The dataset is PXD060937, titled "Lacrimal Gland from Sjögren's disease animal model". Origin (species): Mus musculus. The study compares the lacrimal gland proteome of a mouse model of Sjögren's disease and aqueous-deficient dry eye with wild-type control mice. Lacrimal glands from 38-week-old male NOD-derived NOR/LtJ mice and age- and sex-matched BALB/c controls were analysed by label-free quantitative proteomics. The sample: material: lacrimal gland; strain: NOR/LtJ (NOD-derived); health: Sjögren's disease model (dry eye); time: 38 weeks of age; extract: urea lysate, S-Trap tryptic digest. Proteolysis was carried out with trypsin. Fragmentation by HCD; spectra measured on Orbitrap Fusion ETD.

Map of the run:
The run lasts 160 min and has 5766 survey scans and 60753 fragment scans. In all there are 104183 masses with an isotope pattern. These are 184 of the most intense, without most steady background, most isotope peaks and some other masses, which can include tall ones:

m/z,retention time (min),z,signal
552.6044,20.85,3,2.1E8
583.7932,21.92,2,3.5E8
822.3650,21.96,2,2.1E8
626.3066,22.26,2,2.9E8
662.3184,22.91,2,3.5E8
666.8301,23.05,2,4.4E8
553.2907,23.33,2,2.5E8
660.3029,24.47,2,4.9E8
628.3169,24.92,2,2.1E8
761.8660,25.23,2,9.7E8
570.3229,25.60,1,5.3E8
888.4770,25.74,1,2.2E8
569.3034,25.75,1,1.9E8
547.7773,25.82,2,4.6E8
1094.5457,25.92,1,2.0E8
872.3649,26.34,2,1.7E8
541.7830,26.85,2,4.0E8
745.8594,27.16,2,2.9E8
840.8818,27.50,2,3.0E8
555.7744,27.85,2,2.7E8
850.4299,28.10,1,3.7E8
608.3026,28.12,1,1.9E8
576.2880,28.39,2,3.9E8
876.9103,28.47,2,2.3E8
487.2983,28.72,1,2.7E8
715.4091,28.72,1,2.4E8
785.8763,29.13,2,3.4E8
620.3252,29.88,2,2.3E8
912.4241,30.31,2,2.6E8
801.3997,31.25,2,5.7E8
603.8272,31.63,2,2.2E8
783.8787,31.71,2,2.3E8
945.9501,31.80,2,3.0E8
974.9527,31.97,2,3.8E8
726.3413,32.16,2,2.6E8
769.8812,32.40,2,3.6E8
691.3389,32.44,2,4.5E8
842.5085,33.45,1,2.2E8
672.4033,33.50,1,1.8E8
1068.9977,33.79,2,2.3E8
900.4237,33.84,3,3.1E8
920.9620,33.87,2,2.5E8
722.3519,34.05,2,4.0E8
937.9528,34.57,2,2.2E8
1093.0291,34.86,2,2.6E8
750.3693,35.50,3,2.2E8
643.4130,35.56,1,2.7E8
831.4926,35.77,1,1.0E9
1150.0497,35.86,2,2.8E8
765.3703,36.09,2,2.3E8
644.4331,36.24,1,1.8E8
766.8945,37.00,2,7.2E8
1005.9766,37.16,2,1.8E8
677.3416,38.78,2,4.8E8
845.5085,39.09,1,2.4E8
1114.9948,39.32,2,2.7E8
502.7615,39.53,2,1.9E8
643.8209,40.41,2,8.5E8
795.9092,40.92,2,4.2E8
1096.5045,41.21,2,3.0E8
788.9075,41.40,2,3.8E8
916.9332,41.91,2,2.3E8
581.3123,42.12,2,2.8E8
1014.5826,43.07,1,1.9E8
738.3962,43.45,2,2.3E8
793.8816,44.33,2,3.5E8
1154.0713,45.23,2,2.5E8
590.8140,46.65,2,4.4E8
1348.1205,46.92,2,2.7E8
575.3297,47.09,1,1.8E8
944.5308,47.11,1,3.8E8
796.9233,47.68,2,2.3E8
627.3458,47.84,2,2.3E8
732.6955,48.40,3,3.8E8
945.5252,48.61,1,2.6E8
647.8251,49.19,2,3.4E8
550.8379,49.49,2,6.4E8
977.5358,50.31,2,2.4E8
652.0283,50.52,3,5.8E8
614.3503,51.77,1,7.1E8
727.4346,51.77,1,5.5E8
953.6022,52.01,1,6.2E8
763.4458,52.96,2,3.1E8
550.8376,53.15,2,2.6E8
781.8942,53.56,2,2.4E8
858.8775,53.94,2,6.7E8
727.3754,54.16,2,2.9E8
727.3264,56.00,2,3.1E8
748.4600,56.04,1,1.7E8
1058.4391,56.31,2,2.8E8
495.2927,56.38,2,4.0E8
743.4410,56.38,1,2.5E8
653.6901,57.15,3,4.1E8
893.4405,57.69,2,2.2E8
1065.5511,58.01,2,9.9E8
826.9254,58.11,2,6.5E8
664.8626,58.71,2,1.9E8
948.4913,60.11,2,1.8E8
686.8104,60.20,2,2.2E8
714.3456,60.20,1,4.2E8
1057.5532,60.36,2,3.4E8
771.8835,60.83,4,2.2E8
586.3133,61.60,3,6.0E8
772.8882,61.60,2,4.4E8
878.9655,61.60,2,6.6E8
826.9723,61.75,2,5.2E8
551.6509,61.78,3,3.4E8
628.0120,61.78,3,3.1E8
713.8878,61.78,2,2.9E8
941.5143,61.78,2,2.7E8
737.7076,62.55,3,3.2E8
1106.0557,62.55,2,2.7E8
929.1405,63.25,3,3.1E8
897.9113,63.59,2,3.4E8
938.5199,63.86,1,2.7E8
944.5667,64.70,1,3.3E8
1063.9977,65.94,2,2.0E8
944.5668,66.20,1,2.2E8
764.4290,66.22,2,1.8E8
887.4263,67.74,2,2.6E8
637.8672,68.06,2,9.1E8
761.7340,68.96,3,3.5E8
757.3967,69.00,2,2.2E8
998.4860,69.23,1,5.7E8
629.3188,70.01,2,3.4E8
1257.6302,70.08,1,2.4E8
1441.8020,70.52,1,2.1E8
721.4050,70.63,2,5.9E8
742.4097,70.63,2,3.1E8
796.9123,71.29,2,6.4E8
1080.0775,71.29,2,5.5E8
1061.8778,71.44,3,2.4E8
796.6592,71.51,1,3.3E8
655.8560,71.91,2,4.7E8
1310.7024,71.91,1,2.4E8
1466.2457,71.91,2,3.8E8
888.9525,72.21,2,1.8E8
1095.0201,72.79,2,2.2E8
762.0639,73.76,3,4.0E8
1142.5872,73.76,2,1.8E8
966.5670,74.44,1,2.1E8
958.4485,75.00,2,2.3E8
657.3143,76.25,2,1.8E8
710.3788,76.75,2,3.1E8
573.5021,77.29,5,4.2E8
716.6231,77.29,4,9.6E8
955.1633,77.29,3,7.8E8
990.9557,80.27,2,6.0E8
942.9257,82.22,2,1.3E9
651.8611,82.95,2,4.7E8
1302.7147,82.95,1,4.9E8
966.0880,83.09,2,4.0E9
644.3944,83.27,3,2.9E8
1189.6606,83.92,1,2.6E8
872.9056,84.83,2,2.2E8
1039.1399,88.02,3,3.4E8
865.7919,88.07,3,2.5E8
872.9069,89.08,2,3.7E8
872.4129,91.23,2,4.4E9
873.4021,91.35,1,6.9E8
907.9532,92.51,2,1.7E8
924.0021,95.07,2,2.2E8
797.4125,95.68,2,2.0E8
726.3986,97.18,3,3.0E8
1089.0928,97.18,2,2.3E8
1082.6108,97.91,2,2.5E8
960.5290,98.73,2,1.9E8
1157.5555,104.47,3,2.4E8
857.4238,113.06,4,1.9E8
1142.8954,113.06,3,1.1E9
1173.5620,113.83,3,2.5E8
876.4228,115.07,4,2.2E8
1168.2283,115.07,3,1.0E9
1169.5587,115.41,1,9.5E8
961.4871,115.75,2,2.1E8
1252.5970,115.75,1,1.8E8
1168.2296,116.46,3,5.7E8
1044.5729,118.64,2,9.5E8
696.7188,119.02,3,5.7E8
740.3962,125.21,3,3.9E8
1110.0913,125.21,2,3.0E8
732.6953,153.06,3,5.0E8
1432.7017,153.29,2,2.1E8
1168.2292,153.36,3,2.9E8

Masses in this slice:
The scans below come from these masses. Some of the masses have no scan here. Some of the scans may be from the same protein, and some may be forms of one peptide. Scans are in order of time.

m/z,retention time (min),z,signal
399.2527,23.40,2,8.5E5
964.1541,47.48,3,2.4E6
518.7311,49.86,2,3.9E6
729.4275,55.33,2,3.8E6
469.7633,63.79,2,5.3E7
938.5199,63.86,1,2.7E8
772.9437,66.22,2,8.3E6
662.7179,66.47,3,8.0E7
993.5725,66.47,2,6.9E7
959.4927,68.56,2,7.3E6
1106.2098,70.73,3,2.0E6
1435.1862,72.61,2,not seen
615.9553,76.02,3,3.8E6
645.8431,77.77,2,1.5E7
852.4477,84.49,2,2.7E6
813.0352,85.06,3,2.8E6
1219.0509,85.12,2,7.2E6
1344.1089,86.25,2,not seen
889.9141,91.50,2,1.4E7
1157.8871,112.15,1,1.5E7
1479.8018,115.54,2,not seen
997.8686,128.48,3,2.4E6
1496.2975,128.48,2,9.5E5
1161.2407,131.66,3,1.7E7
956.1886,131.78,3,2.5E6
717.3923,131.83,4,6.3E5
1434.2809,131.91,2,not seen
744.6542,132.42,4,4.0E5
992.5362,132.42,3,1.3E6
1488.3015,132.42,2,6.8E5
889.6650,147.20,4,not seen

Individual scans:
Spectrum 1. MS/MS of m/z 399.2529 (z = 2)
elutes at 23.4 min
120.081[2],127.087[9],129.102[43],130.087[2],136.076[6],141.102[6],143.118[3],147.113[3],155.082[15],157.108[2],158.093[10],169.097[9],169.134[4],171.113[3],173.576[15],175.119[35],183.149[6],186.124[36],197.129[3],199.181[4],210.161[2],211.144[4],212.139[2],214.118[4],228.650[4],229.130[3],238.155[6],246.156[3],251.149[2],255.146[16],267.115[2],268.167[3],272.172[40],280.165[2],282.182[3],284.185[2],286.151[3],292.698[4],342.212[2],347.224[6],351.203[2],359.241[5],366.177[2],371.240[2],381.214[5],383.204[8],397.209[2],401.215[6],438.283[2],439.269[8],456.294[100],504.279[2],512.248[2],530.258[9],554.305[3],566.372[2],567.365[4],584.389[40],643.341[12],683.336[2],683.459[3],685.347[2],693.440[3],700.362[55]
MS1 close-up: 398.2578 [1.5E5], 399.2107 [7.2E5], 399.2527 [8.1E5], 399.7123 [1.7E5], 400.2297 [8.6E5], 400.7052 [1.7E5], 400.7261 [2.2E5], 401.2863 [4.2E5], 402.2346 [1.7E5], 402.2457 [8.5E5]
Fragment ions:
157.108,y1-H2O
158.093,y1-NH3
175.119,y1
183.149,internal PL-CO
186.124,a2
211.144,internal PL
214.118,b2
228.650,y4++
229.130,y2-NH3
246.156,y2
268.167,b5-NH3++
282.182,internal PLA
284.185,y5-NH3++
292.698,y5++
342.212,b3
359.241,y3
438.283,y4-H2O
439.269,b4
456.294,y4
567.365,y5-NH3
584.389,y5
683.459,y6
Sequences that fit:
1) NVKPLAR: 99%

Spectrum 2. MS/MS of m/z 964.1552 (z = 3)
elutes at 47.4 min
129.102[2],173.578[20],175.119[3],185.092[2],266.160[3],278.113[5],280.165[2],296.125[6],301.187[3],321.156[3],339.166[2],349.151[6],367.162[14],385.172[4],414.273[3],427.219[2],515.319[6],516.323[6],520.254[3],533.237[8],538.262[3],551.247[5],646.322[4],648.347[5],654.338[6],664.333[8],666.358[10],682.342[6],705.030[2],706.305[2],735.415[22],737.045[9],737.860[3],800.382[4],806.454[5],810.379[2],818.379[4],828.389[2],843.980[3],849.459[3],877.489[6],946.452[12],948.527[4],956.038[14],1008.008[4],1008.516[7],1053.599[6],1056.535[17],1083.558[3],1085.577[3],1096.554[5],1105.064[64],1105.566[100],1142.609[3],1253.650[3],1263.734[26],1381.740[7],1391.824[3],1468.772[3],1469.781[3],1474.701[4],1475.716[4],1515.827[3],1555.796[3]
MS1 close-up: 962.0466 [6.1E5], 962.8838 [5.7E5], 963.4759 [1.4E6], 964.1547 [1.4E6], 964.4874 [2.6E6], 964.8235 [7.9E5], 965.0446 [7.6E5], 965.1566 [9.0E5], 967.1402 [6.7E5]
Fragment ions:
175.119,y1
296.125,b3-H2O
367.162,b4-H2O
385.172,b4
551.247,b6-H2O
664.333,b7-H2O
682.342,b7
735.415,y7
806.454,y8
877.489,y9
948.527,y10
1008.008,y21++
1008.516,y21++ iso1
1056.535,y22++
1085.577,y11
1096.554,y23-NH3++
1105.064,y23++
1105.566,y23++ iso1
1142.609,y12
1253.650,y26++
1381.740,y15
1468.772,y16
1469.781,y16 iso1
1555.796,y17
Sequences that fit:
1) EPSAPSIPPPAYQSSPAAGHAAAPPTPAPR: 90%
Further peaks fit a co-eluting peptide: EIGTHKPLPGITVGDIGPK (2+, m/z 965.04): y3 301.187, y4 414.273, b5 538.262, b6 666.358, y11 1053.599, y13 1263.734, y14 1391.824, b15 1515.827

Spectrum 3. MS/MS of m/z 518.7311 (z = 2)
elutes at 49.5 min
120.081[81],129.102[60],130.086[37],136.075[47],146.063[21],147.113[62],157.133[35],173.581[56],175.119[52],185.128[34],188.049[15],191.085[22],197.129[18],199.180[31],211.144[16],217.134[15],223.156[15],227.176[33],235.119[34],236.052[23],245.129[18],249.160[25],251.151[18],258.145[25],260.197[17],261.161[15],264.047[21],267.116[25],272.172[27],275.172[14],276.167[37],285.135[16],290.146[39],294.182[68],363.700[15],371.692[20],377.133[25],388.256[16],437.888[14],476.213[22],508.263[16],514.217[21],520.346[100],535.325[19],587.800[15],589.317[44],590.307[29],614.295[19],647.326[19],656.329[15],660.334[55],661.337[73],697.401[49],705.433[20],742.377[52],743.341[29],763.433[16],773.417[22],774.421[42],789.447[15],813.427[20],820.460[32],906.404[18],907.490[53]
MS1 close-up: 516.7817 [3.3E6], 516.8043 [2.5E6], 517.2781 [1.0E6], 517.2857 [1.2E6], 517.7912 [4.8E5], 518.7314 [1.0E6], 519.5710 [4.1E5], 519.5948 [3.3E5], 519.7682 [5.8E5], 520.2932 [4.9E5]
Fragment ions:
175.119,y1
236.052,a2
264.047,b2
290.146,y2
377.133,b3
476.213,y4
660.334,y6
773.417,y7
Sequences that fit:
1) NC[Methylthio]LALADDR: 90%

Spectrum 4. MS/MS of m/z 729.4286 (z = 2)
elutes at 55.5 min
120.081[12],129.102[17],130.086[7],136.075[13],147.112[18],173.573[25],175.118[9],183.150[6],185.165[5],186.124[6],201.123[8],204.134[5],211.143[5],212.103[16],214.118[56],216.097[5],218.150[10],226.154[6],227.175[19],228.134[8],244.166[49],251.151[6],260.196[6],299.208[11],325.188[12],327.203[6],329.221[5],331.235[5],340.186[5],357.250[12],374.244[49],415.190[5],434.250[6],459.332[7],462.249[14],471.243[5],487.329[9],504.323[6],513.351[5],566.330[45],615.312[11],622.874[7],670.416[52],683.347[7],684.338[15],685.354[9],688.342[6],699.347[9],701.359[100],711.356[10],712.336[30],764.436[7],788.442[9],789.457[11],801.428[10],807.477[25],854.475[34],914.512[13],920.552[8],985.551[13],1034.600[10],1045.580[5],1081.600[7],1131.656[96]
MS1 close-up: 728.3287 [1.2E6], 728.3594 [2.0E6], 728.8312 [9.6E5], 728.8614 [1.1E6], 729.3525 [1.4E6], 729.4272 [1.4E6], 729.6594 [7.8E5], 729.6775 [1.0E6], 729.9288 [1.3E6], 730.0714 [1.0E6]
Fragment ions:
129.102,y1-H2O
130.086,y1-NH3
147.112,y1
186.124,a3
201.123,y2-NH3
214.118,b3
218.150,y2
299.208,a4
325.188,internal LPN
327.203,b4
331.235,y3
340.186,internal PEL
434.250,b9-H2O++
462.249,internal PNIH
566.330,y10++
622.874,y11++
670.416,y6
688.342,internal PNIHPE
788.442,b8
789.457,y7-H2O
807.477,y7
920.552,y8
1034.600,y9
1131.656,y10
Sequences that fit:
1) GGVLPNIHPELLAK: 99%

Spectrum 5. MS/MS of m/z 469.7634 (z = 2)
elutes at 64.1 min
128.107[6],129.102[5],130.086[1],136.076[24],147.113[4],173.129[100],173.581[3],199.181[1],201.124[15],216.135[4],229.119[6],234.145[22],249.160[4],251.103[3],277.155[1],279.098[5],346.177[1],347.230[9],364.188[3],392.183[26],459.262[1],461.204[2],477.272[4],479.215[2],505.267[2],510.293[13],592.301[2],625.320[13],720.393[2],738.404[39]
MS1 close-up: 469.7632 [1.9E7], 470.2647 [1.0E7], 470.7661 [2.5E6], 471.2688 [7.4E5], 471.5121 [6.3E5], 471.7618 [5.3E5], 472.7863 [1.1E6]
Fragment ions:
129.102,y1-H2O
130.086,y1-NH3
136.076,Imm-Y
147.113,y1
173.129,a2
201.124,b2
216.135,y2-H2O
229.119,internal LD
234.145,y2
249.160,internal YI-CO
251.103,internal DY-CO
277.155,internal YI
279.098,internal DY
346.177,internal YIS-H2O
347.230,y3
364.188,internal YIS
392.183,internal LDY
479.215,internal DYIS
505.267,internal ILDY
510.293,y4
592.301,b5
625.320,y5
720.393,y6-H2O
738.404,y6
Sequences that fit:
1) SILDYISK: 99%

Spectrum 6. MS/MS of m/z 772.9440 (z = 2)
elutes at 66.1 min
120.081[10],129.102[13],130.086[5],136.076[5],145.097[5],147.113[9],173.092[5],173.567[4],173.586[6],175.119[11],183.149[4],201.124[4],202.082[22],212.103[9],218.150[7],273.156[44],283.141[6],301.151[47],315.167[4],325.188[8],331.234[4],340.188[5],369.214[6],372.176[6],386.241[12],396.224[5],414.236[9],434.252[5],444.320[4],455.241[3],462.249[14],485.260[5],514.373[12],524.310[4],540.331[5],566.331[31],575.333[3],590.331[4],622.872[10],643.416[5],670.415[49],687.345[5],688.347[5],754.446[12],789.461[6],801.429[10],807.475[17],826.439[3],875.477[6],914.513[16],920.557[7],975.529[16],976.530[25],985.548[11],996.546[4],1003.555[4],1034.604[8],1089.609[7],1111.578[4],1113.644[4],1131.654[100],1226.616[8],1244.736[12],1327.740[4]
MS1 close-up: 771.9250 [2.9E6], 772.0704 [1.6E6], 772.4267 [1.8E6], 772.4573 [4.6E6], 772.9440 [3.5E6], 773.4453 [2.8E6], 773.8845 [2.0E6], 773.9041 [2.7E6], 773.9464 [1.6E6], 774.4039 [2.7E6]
Compared with scan 4, the neutral mass is about 87.03 Da heavier. The peaks in common include that scan's y3, y6, y7, y8, y9, y10, y10++ and y11++. Shifted by that mass: that scan's b3 to 301.151 (b4 here), b4 to 414.236 (b5 here), b8 to 875.477 (b9 here).
Fragment ions:
129.102,y1-H2O
130.086,y1-NH3
147.113,y1
201.124,y2-NH3
202.082,b3
212.103,internal PN
218.150,y2
273.156,a4
283.141,b4-H2O
301.151,b4
325.188,internal LPN
331.234,y3
340.188,internal PEL
386.241,a5
396.224,b5-H2O
414.236,b5
444.320,y4
462.249,internal PNIH
524.310,internal PELLA
566.331,y10++
622.872,y11++
670.415,y6
688.347,internal PNIHPE
789.461,y7-H2O
807.475,y7
875.477,b9
920.557,y8
1034.604,y9
1113.644,y10-H2O
1131.654,y10
1244.736,y11
1327.740,b13
Sequences that fit:
1) SGGVLPNIHPELLAK: 99%

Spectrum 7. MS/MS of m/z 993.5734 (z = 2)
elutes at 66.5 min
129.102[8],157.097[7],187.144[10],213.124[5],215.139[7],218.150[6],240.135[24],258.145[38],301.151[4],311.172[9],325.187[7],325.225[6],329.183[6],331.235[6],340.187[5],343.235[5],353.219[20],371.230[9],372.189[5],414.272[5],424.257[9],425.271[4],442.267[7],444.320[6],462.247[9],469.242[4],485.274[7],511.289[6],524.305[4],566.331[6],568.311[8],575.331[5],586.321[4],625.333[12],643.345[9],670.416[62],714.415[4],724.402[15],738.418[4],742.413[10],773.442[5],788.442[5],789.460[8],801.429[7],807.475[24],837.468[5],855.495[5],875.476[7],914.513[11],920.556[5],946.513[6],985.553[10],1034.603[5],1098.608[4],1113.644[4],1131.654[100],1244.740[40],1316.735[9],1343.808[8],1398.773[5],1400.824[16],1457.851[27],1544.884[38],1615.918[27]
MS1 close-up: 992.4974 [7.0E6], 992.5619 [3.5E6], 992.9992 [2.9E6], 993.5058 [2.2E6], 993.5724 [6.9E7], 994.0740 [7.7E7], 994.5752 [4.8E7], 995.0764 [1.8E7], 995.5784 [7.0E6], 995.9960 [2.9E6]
Against scan 6, this peptide measures about 441.26 Da heavier. Recurring here: that scan's y4, y6, y7, y8, y9, y10, y10++ and y11. Moved by the same mass: that scan's b3 to 643.345 (b8 here), b4 to 742.413 (b9 here), b5 to 855.495 (b10 here), b9 to 1316.735 (b14 here).
Fragment ions:
129.102,a2
157.097,b2
187.144,internal TI-CO
215.139,internal TI
218.150,y2
240.135,b3-H2O
258.145,b3
301.151,internal SGGV
325.187,internal LPN
329.183,internal IASG
331.235,y3
340.187,internal PEL
343.235,a4
353.219,b4-H2O
371.230,b4
414.272,a5
424.257,b5-H2O
442.267,b5
444.320,y4
462.247,internal PNIH
511.289,b6-H2O
566.331,y10++
568.311,b7-H2O
586.321,b7
625.333,b8-H2O
643.345,b8
670.416,y6
714.415,a9
724.402,b9-H2O
742.413,b9
789.460,y7-H2O
807.475,y7
855.495,b10
920.556,y8
1034.603,y9
1113.644,y10-H2O
1131.654,y10
1244.740,y11
1316.735,b14
1343.808,y12
1400.824,y13
1457.851,y14
1544.884,y15
1615.918,y16
Sequences that fit:
1) GVTIASGGVLPNIHPELLAK: 99%

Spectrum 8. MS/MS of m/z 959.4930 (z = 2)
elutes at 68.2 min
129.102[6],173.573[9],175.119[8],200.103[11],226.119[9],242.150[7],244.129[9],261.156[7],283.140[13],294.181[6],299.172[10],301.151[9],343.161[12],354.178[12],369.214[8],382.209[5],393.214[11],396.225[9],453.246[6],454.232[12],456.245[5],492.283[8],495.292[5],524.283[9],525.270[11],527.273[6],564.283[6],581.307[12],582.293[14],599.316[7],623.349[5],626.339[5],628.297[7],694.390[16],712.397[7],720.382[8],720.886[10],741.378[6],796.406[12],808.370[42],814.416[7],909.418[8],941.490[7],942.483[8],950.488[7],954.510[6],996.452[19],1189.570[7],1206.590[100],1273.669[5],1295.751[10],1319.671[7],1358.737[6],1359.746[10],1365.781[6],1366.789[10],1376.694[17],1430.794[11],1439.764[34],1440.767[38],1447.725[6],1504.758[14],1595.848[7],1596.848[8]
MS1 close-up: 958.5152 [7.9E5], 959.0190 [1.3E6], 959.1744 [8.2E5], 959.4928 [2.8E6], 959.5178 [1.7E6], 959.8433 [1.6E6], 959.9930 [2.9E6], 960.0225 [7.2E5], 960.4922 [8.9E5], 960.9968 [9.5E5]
Fragment ions:
129.102,y1-H2O
200.103,b2
242.150,internal LGA
244.129,y2-NH3
261.156,y2
283.140,b3-H2O
299.172,internal LGAG
301.151,b3
396.225,b4-H2O
453.246,b5-H2O
454.232,b5-NH3
524.283,b6-H2O
525.270,b6-NH3
581.307,b7-H2O
582.293,b7-NH3
599.316,b7
694.390,b8-H2O
712.397,b8
808.370,y7
909.418,y8
950.488,precursor-H2O++
996.452,y9
1189.570,y11-NH3
1206.590,y11
1319.671,y12
1376.694,y13
1447.725,y14
1504.758,y15
Sequences that fit:
1) QATLGAGLPISTPC[Methylthio]TTVNK: 99%

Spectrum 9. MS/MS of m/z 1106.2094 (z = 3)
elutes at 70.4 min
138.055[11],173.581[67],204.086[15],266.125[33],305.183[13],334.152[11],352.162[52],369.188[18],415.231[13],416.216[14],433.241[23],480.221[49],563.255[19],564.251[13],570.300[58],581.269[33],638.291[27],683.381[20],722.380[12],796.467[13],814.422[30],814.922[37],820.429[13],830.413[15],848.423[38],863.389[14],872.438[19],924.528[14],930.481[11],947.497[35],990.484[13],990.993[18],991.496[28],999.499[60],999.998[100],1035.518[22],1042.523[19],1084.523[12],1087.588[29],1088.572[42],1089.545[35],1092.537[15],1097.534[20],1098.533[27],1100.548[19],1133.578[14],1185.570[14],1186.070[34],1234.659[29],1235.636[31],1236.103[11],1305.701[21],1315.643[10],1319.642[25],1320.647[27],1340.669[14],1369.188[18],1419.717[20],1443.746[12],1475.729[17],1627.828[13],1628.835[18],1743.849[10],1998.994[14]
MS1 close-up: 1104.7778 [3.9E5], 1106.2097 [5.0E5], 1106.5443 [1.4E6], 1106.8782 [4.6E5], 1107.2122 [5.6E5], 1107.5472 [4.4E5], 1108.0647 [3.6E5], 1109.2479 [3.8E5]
Fragment ions:
266.125,internal HQ
305.183,y3
334.152,b3-H2O
352.162,b3
415.231,y4-H2O
416.216,y4-NH3
433.241,y4
480.221,b4
563.255,b5-H2O
570.300,y5
581.269,b5
638.291,b6
683.381,y6
796.467,y7
814.422,y14++
814.922,y14++ iso1
820.429,a8
830.413,b8-H2O
848.423,b8
924.528,y8
947.497,b9
990.484,y18-H2O++
990.993,y18-H2O++ iso1
991.496,y18-H2O++ iso2
999.499,y18++
999.998,y18++ iso1
1087.588,y9
1092.537,y20++
1133.578,b10
1185.570,y21++
1186.070,y21++ iso1
1234.659,y10
1305.701,y11
1319.642,b12
1320.647,b12 iso1
1627.828,y14
1628.835,y14 iso1
Sequences that fit:
1) VDHQTGPIVWGEPGTN[Deamidated]GQHAFYQLIHQGTK: 80%

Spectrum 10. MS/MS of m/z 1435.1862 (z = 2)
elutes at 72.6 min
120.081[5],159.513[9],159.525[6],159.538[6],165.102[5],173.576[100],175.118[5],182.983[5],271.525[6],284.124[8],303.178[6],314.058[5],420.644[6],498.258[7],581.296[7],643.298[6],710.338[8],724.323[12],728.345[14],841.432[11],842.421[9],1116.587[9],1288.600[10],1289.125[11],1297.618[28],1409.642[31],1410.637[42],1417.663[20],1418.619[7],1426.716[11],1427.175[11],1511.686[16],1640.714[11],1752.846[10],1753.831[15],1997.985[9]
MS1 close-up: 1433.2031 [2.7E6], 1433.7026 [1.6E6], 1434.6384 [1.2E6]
Fragment ions:
120.081,Imm-F
175.118,y1
284.124,internal PGE
303.178,y2
498.258,internal PGETL
1288.600,y23-H2O++
1289.125,y23-NH3++
1297.618,y23++
1410.637,y12
1511.686,y13
1640.714,y14
1753.831,y15
Sequences that fit:
1) FQPGETLTEILETPATN[Deamidated]EQEAEHQR: 40%
2) FQPGETLTEILETPATNEQ[Deamidated]EAEHQR: 30%

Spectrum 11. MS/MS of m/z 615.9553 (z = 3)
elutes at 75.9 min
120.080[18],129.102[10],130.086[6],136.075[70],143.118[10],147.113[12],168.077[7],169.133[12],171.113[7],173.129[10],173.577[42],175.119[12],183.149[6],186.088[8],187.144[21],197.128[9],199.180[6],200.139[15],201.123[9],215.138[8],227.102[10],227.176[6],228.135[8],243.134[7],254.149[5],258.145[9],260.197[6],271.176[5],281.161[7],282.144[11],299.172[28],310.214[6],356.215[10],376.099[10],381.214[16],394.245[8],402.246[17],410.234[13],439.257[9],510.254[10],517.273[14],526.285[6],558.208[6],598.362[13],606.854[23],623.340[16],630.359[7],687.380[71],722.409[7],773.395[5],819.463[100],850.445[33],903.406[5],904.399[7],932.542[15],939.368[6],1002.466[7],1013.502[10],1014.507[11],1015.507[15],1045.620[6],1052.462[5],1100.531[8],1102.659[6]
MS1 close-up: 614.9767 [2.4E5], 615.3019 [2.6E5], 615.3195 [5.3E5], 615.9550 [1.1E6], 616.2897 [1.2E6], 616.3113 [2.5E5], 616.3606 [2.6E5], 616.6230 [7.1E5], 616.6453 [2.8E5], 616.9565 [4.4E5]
Fragment ions:
136.075,Imm-Y
143.118,a2
171.113,b2
175.119,y1
258.145,b3
271.176,y2-NH3
376.099,internal PEC[Methylthio]
402.246,y3
517.273,y4
630.359,y5
687.380,y6
850.445,y7
1013.502,y8
1014.507,y8 iso1
1100.531,y9
Sequences that fit:
1) VASPEC[Methylthio]LSYYGLDNIR: 99%

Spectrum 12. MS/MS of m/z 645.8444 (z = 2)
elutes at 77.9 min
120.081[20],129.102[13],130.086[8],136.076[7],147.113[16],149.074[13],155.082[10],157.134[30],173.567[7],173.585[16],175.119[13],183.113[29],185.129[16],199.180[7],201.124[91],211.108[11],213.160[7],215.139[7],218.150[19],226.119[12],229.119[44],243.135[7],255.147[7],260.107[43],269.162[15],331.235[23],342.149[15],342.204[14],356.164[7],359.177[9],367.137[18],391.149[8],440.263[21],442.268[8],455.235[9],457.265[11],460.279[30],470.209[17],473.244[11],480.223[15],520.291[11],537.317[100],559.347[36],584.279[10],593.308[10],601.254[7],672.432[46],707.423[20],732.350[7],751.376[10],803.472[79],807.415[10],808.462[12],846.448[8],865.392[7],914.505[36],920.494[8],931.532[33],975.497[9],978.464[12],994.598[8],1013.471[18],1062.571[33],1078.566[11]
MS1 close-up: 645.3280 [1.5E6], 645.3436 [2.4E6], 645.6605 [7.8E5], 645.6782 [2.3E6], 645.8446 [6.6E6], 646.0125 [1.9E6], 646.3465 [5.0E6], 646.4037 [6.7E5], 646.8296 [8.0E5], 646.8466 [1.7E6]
Fragment ions:
129.102,y1-H2O
130.086,y1-NH3
147.113,y1
157.134,internal LA-CO
185.129,internal LA
201.124,a2
211.108,b2-H2O
213.160,internal LV
215.139,internal EL-CO
218.150,y2
229.119,b2
243.135,internal EL
260.107,internal MQ
331.235,y3
342.149,b3-H2O
342.204,internal LVE
359.177,internal VMQ
391.149,internal MQM
442.268,y4-H2O
457.265,y8-H2O++
460.279,y4
470.209,b4-H2O
473.244,internal MLVE
559.347,y5
601.254,b5-H2O
672.432,y6
732.350,b6
803.472,y7
914.505,y8-NH3
931.532,y8
1062.571,y9
Sequences that fit:
1) EVMQMLVELAK: 99%
Further peaks fit a co-eluting peptide: DNHLLGTFDLTGIPPAPR (3+, m/z 645.34): y1 175.119, b3 367.137, y4 440.263, b4 480.223, y5 537.317, b5 593.308, y7 707.423, b7 751.376, b9 1013.471

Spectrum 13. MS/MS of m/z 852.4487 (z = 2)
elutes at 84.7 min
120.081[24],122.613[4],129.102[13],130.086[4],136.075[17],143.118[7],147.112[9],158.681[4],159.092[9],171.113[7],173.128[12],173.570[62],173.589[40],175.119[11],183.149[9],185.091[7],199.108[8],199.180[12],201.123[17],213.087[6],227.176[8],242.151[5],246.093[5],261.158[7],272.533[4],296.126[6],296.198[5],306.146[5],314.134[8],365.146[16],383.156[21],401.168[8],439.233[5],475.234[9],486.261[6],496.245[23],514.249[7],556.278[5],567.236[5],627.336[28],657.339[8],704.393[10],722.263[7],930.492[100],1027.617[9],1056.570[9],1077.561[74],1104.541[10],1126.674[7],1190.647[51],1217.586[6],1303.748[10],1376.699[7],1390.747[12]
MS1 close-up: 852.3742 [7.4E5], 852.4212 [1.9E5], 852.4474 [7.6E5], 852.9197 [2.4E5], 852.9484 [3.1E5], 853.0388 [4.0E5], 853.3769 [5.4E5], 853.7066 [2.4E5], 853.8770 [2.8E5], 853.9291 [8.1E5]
Fragment ions:
120.081,Imm-F
171.113,internal PT-CO
173.128,internal SL-CO
175.119,y1
185.091,a2
199.108,internal PT
199.180,internal LL-CO
201.123,internal SL
213.087,b2
227.176,internal LL
261.158,internal LF
296.126,b3-H2O
314.134,b3
383.156,b4-H2O
401.168,b4
496.245,b5-H2O
514.249,b5
627.336,b6
704.393,y6
930.492,y8
1077.561,y9
1190.647,y10
1390.747,y12
Sequences that fit:
1) DPTSLLFPESELSIR: 99%

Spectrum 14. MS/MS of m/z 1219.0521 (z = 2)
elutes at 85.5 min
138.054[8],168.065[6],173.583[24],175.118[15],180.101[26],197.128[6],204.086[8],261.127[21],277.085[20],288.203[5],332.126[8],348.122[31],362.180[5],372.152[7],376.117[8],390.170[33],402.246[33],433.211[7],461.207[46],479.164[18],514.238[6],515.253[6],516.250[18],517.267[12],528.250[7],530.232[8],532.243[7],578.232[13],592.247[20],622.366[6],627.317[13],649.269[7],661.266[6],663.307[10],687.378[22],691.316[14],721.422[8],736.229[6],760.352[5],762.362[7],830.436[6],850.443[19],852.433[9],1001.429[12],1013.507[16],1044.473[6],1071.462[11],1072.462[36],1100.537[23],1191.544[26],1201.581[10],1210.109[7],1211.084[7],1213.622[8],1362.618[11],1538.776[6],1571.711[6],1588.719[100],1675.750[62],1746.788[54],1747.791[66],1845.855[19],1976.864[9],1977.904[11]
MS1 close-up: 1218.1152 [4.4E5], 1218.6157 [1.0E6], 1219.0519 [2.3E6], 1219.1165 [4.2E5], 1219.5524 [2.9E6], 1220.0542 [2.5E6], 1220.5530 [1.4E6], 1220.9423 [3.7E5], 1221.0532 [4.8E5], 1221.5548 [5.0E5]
Relative to scan 11, the neutral mass is about 591.25 Da heavier. Recurring here: scan 11's y1, y3, y6, y7, y8 and y9.
Fragment ions:
175.118,y1
197.128,b2-CH4SO
261.127,b2
277.085,internal M[Oxidation]E
288.203,y2
332.126,internal EAM
348.122,internal M[Oxidation]EA
390.170,b3
402.246,y3
433.211,a4
461.207,b4
479.164,internal M[Oxidation]EAM
528.250,b5-CH4SO
592.247,b5
627.317,b6-CH4SO
687.378,y6
691.316,b6
850.443,y7
1013.507,y8
1100.537,y9
1213.622,y10
1362.618,y11
1588.719,y13
1675.750,y14
1746.788,y15
1747.791,y15 iso1
1845.855,y16
Sequences that fit:
1) IM[Oxidation]EAMVASPEC[Methylthio]LSYYGLDNIR: 99%

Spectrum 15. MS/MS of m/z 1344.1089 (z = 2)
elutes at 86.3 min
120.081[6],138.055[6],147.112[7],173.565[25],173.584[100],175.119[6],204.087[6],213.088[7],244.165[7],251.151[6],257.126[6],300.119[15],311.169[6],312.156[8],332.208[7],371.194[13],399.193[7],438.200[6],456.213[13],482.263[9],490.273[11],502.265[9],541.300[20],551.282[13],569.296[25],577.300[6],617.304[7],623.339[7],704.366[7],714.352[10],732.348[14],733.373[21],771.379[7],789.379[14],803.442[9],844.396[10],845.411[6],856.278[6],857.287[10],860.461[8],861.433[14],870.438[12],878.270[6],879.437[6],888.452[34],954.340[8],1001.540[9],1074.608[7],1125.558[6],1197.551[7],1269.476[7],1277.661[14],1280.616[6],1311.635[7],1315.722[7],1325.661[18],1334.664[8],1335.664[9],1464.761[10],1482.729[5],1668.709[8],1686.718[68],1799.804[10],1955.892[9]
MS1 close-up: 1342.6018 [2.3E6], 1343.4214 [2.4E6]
Fragment ions:
147.112,y1
213.088,internal PD
300.119,b3
312.156,internal PDV
371.194,a4
399.193,b4
438.200,b5-H2O
456.213,b5
482.263,internal PDVGL
541.300,a6
551.282,b6-H2O
569.296,b6
704.366,a7
714.352,b7-H2O
732.348,b7
733.373,y7
771.379,b8-H2O
789.379,b8
844.396,y8-NH3
860.461,a9
861.433,y8
870.438,b9-H2O
888.452,b9
1001.540,b10
1125.558,y10
1311.635,y12
1668.709,y15-H2O
1686.718,y15
1799.804,y16
1955.892,y18
Sequences that fit:
1) SPDVGLYGVIPEC[Methylthio]GETYQSDLAEAK: 99%

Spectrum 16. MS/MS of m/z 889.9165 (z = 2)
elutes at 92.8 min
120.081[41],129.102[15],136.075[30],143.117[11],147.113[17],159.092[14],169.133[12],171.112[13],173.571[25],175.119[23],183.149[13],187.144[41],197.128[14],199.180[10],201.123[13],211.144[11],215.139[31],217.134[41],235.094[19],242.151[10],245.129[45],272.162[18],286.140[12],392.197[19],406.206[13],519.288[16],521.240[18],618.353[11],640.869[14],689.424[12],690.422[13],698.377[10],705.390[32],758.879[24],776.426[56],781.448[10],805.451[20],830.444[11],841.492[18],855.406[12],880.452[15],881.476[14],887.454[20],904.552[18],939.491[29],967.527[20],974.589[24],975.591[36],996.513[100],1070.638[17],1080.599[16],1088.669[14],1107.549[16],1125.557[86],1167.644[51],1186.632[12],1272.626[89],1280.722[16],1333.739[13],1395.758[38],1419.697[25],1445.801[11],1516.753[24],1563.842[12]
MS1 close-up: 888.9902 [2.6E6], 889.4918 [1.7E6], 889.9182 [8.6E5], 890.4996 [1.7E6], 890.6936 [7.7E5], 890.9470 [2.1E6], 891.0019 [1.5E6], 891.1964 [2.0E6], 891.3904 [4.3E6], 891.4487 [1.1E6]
Fragment ions:
120.081,Imm-F
136.075,Imm-Y
175.119,y1
183.149,internal LP-CO
201.123,internal LS
211.144,internal LP
235.094,a2
245.129,y2-NH3
392.197,internal PFF
406.206,y4
519.288,y5
521.240,internal PFFE
618.353,y6
705.390,y7
758.879,y14++
776.426,y8
939.491,y9
996.513,y10
1107.549,y11-H2O
1125.557,y11
1272.626,y12
1419.697,y13
1516.753,y14
Sequences that fit:
1) C[Methylthio]LPFFEGYASVLSGSR: 99%

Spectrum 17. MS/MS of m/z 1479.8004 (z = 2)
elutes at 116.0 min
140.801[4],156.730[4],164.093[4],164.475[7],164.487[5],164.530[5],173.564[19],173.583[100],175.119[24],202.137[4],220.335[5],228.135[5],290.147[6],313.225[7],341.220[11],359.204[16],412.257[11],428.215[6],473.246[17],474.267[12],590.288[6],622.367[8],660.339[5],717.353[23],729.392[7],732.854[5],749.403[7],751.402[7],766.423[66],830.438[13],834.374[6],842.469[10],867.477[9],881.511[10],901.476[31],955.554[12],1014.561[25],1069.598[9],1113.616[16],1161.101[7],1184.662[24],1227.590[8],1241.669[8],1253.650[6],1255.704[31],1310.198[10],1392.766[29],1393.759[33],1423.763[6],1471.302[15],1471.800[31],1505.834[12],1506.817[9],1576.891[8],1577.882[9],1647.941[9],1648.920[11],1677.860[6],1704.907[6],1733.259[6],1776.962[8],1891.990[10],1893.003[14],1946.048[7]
Fragment ions:
175.119,y1
228.135,b3
290.147,y2
313.225,a4
341.220,b4
412.257,internal ILAN
428.215,internal LANE
474.267,y4
717.353,y6
751.402,b8-NH3
830.438,y7
881.511,b9
901.476,y8
1014.561,y9
1113.616,y10
1184.662,y11
1255.704,y12
1392.766,y13
1393.759,y13 iso1
1471.302,precursor-NH3++
1471.800,precursor-NH3++ iso1
1505.834,y14
1576.891,y15
1577.882,y15 iso1
1647.941,y16
1776.962,y17
1891.990,y18
1893.003,y18 iso1
Sequences that fit:
1) IGGILANELSVDEAALHAAVIAINEAIDR: 98%

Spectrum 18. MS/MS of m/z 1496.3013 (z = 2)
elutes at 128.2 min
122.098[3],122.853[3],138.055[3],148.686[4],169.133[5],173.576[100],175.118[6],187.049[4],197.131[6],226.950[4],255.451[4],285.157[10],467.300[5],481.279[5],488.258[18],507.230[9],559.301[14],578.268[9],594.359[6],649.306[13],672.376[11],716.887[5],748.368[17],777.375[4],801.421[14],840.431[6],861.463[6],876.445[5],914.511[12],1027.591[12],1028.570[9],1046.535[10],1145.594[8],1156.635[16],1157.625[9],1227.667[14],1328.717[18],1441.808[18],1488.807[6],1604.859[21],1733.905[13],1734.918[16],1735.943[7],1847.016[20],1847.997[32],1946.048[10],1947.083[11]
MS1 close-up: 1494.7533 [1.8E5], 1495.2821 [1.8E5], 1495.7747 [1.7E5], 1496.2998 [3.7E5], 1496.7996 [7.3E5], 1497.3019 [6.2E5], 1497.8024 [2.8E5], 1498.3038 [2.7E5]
Fragment ions:
175.118,y1
285.157,internal GVGA
488.258,y5
507.230,internal PVYM[Oxidation]
559.301,y6
578.268,internal PVYM[Oxidation]A
594.359,b7
649.306,internal PVYM[Oxidation]AA
672.376,y7
801.421,y8
914.511,y9
1027.591,y10
1046.535,b11
1145.594,b12
1156.635,y11
1227.667,y12
1328.717,y13
1441.808,y14
1604.859,y15
1733.905,y16
1734.918,y16 iso1
1847.016,y17
1946.048,y18
Sequences that fit:
1) IGVGAPVYM[Oxidation]AAVLEYLTAEILELAGNAAR: 99%

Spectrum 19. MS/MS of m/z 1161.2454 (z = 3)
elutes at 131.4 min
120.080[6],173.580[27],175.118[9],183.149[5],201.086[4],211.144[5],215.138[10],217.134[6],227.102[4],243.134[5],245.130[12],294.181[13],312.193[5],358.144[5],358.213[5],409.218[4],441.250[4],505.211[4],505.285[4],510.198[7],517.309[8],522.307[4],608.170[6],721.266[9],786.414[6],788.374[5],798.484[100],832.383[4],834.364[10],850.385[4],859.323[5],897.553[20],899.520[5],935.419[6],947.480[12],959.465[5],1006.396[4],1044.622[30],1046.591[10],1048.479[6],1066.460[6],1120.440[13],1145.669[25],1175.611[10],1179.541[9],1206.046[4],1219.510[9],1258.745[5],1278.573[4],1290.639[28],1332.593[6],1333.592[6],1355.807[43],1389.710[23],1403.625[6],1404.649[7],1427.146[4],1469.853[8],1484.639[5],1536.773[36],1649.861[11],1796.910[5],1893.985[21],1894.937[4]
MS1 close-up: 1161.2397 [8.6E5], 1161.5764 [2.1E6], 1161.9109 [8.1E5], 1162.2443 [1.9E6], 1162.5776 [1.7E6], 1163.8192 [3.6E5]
Fragment ions:
120.080,Imm-F
175.118,y1
183.149,internal PL-CO
211.144,internal PL
215.138,internal LT
217.134,a2
227.102,internal PE
243.134,internal EI
245.130,b2
294.181,internal PLT-H2O
312.193,internal PLT
358.144,internal PEM
505.211,internal PEMF
517.309,y5
798.484,y8
850.385,b7
897.553,y9
1044.622,y10
1066.460,b9
1145.669,y11
1179.541,b10
1258.745,y12
1355.807,y13
1469.853,y14
Sequences that fit:
1) LMTPEMFSEILC[Methylthio]DDLDLNPLTFVPAIASAIR: 90%

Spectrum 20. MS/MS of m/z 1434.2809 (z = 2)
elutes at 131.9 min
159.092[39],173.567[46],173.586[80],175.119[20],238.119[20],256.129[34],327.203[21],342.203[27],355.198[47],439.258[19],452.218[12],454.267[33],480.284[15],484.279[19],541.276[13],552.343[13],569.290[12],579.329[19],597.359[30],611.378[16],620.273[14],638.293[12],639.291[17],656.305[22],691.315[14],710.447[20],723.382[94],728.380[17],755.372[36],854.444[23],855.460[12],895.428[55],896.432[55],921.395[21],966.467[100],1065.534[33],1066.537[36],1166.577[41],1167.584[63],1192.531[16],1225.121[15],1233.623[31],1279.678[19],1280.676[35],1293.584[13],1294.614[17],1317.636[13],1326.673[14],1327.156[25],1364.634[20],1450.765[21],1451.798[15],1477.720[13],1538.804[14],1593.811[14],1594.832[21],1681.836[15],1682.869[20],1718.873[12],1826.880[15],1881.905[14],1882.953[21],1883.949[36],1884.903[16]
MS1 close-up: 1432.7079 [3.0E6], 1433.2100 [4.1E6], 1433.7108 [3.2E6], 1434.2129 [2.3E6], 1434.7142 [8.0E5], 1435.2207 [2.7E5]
Fragment ions:
159.092,Imm-W
342.203,b3
597.359,b6
620.273,y5
691.315,y6
710.447,b7
921.395,y8
1192.531,y11
1293.584,y12
1364.634,y13
1477.720,y14
1718.873,y16
Sequences that fit:
1) LLDVVGLPELVIQLATSAITEAGDDWK at M+1: 90%

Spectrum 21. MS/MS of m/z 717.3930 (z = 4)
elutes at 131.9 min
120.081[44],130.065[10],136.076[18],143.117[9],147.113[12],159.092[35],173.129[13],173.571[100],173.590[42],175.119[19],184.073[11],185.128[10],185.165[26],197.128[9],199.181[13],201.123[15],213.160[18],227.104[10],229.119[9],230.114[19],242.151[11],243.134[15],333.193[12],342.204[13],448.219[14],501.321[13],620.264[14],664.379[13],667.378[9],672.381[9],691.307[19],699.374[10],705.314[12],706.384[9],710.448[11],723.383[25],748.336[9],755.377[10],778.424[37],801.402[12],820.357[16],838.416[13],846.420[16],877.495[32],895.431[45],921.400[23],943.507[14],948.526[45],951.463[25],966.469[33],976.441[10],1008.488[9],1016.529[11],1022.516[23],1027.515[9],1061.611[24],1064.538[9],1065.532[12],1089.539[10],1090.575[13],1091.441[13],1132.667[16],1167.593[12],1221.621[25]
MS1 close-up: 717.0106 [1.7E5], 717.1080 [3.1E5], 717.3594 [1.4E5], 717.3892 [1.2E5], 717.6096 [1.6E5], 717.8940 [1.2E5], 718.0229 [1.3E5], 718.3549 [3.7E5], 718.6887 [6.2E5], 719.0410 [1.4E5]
Fragment ions:
147.113,y1
159.092,Imm-W
199.181,a2
333.193,y2
342.204,b3
448.219,y3
620.264,y5
691.307,y6
710.448,b7
820.357,y7
921.400,y8
Sequences that fit:
1) LLDVVGLPELVIQLATSAITEAGDDWK: 90%

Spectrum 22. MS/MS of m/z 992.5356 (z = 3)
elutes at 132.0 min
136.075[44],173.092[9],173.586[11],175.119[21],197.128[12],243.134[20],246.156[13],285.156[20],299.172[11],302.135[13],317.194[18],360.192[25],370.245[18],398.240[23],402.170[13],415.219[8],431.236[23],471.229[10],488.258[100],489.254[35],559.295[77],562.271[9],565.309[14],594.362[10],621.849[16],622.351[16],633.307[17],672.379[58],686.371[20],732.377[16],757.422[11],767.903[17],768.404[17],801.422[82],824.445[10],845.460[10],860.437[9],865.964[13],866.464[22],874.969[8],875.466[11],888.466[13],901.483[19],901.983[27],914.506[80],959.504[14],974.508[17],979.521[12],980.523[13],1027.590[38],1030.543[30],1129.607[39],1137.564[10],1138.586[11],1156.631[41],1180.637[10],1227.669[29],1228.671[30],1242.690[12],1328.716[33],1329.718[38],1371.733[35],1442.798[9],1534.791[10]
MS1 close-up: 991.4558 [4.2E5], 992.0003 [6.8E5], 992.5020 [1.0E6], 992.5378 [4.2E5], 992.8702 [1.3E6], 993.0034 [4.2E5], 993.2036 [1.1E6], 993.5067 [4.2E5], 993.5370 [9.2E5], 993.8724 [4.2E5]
Compared with scan 18, this peptide measures about 16.00 Da lighter. Recurring here: scan 18's y6, y7, y8, y9, y10, y11, y12 and y13. Shifted by that mass: scan 18's b11 to 1030.543, b12 to 1129.607.
Fragment ions:
136.075,Imm-Y
173.092,internal TA
175.119,y1
197.128,internal PV
243.134,internal LE
246.156,y2
285.156,internal GVGA
302.135,internal TAE
317.194,y3
360.192,internal PVY
370.245,a5
398.240,b5
415.219,internal LTAE
431.236,y4
471.229,y5-NH3
488.258,y5
559.295,y6
562.271,internal PVYMA
594.362,b7
633.307,internal PVYMAA
672.379,y7
757.422,b8
801.422,y8
888.466,b9
914.506,y9
959.504,b10
1027.590,y10
1030.543,b11
1129.607,b12
1156.631,y11
1227.669,y12
1228.671,y12 iso1
1242.690,b13
1328.716,y13
1329.718,y13 iso1
1371.733,b14
1534.791,b15
Sequences that fit:
1) IGVGAPVYMAAVLEYLTAEILELAGNAAR: 99%

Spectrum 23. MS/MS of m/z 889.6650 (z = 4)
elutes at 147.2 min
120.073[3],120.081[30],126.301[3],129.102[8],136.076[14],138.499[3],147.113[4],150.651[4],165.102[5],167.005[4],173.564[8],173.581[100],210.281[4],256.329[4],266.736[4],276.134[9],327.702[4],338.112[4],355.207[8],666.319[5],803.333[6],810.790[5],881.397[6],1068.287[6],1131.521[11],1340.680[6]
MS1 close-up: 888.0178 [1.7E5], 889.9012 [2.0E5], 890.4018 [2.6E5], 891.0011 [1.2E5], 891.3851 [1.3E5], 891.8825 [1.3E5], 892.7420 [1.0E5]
Fragment ions: nothing assigned
Sequences that fit: no confident match

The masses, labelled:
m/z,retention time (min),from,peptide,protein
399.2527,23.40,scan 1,NVKPLAR,Acat1
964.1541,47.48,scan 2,EPSAPSIPPPAYQSSPAAGHAAAPPTPAPR,Pdcd6ip
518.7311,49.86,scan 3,NC[Methylthio]LALADDR,Macroh2a1
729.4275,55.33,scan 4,GGVLPNIHPELLAK,Macroh2a1
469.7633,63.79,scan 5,SILDYISK,Scgb2b20
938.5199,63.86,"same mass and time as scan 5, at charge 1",SILDYISK,Scgb2b20
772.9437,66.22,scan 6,SGGVLPNIHPELLAK,Macroh2a1
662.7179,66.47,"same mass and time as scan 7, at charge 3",GVTIASGGVLPNIHPELLAK,Macroh2a1
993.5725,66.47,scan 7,GVTIASGGVLPNIHPELLAK,Macroh2a1
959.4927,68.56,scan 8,QATLGAGLPISTPC[Methylthio]TTVNK,Acat1
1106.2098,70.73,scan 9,VDHQTGPIVWGEPGTN[Deamidated]GQHAFYQLIHQGTK (uncertain),"Gpi, if the peptide is right"
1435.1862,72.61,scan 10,FQPGETLTEILETPATN[Deamidated]EQEAEHQR (only a guess),"Iqgap1, if the peptide is right"
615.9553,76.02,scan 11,VASPEC[Methylthio]LSYYGLDNIR,Scgb2b20
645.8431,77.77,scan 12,EVMQMLVELAK,Gpi
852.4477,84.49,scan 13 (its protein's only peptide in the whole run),DPTSLLFPESELSIR,Slc39a11 (rests on one peptide)
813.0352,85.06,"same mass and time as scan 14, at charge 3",IM[Oxidation]EAMVASPEC[Methylthio]LSYYGLDNIR,Scgb2b20
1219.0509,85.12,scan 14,IM[Oxidation]EAMVASPEC[Methylthio]LSYYGLDNIR,Scgb2b20
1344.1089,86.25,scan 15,SPDVGLYGVIPEC[Methylthio]GETYQSDLAEAK,Iqgap1
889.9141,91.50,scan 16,C[Methylthio]LPFFEGYASVLSGSR,Scgb2b20
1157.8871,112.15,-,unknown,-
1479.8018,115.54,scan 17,IGGILANELSVDEAALHAAVIAINEAIDR,Iqgap1
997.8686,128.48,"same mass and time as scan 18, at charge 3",IGVGAPVYM[Oxidation]AAVLEYLTAEILELAGNAAR,Macroh2a1
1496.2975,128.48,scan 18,IGVGAPVYM[Oxidation]AAVLEYLTAEILELAGNAAR,Macroh2a1
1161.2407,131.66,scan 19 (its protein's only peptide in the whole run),LMTPEMFSEILC[Methylthio]DDLDLNPLTFVPAIASAIR,Smarcb1 (rests on one peptide)
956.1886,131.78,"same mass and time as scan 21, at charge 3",LLDVVGLPELVIQLATSAITEAGDDWK,Nup160
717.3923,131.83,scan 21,LLDVVGLPELVIQLATSAITEAGDDWK,Nup160
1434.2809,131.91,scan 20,LLDVVGLPELVIQLATSAITEAGDDWK at M+1,Nup160
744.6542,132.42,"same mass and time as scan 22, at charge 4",IGVGAPVYMAAVLEYLTAEILELAGNAAR,Macroh2a1
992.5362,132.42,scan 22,IGVGAPVYMAAVLEYLTAEILELAGNAAR,Macroh2a1
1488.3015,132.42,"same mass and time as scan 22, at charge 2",IGVGAPVYMAAVLEYLTAEILELAGNAAR,Macroh2a1
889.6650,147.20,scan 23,unknown,-

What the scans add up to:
- Scans 1 and 8: 2 peptides of Acetyl-CoA acetyltransferase, mitochondrial (Acat1, Q8QZT1). These scans cover residues 103-121 and 302-308 of its 424 residues.
- Scans 3, 4, 6, 7, 18 and 22: 5 peptides of Core histone macro-H2A.1 (Macroh2a1, Q9QZQ8). These scans cover residues 41-69, 97-116 and 293-301 of its 369 residues.
- Scans 5, 11, 14 and 16: 4 peptides of Secretoglobin family 2B member 20 (Scgb2b20, Q9JI02). These scans cover residues 24-39 and 80-108 of its 112 residues.
- Scans 15 and 17: 2 peptides of Ras GTPase-activating-like protein IQGAP1 (Iqgap1, Q9JKF1). These scans cover residues 202-230 and 648-672 of its 1657 residues. Scan 10 may belong here too.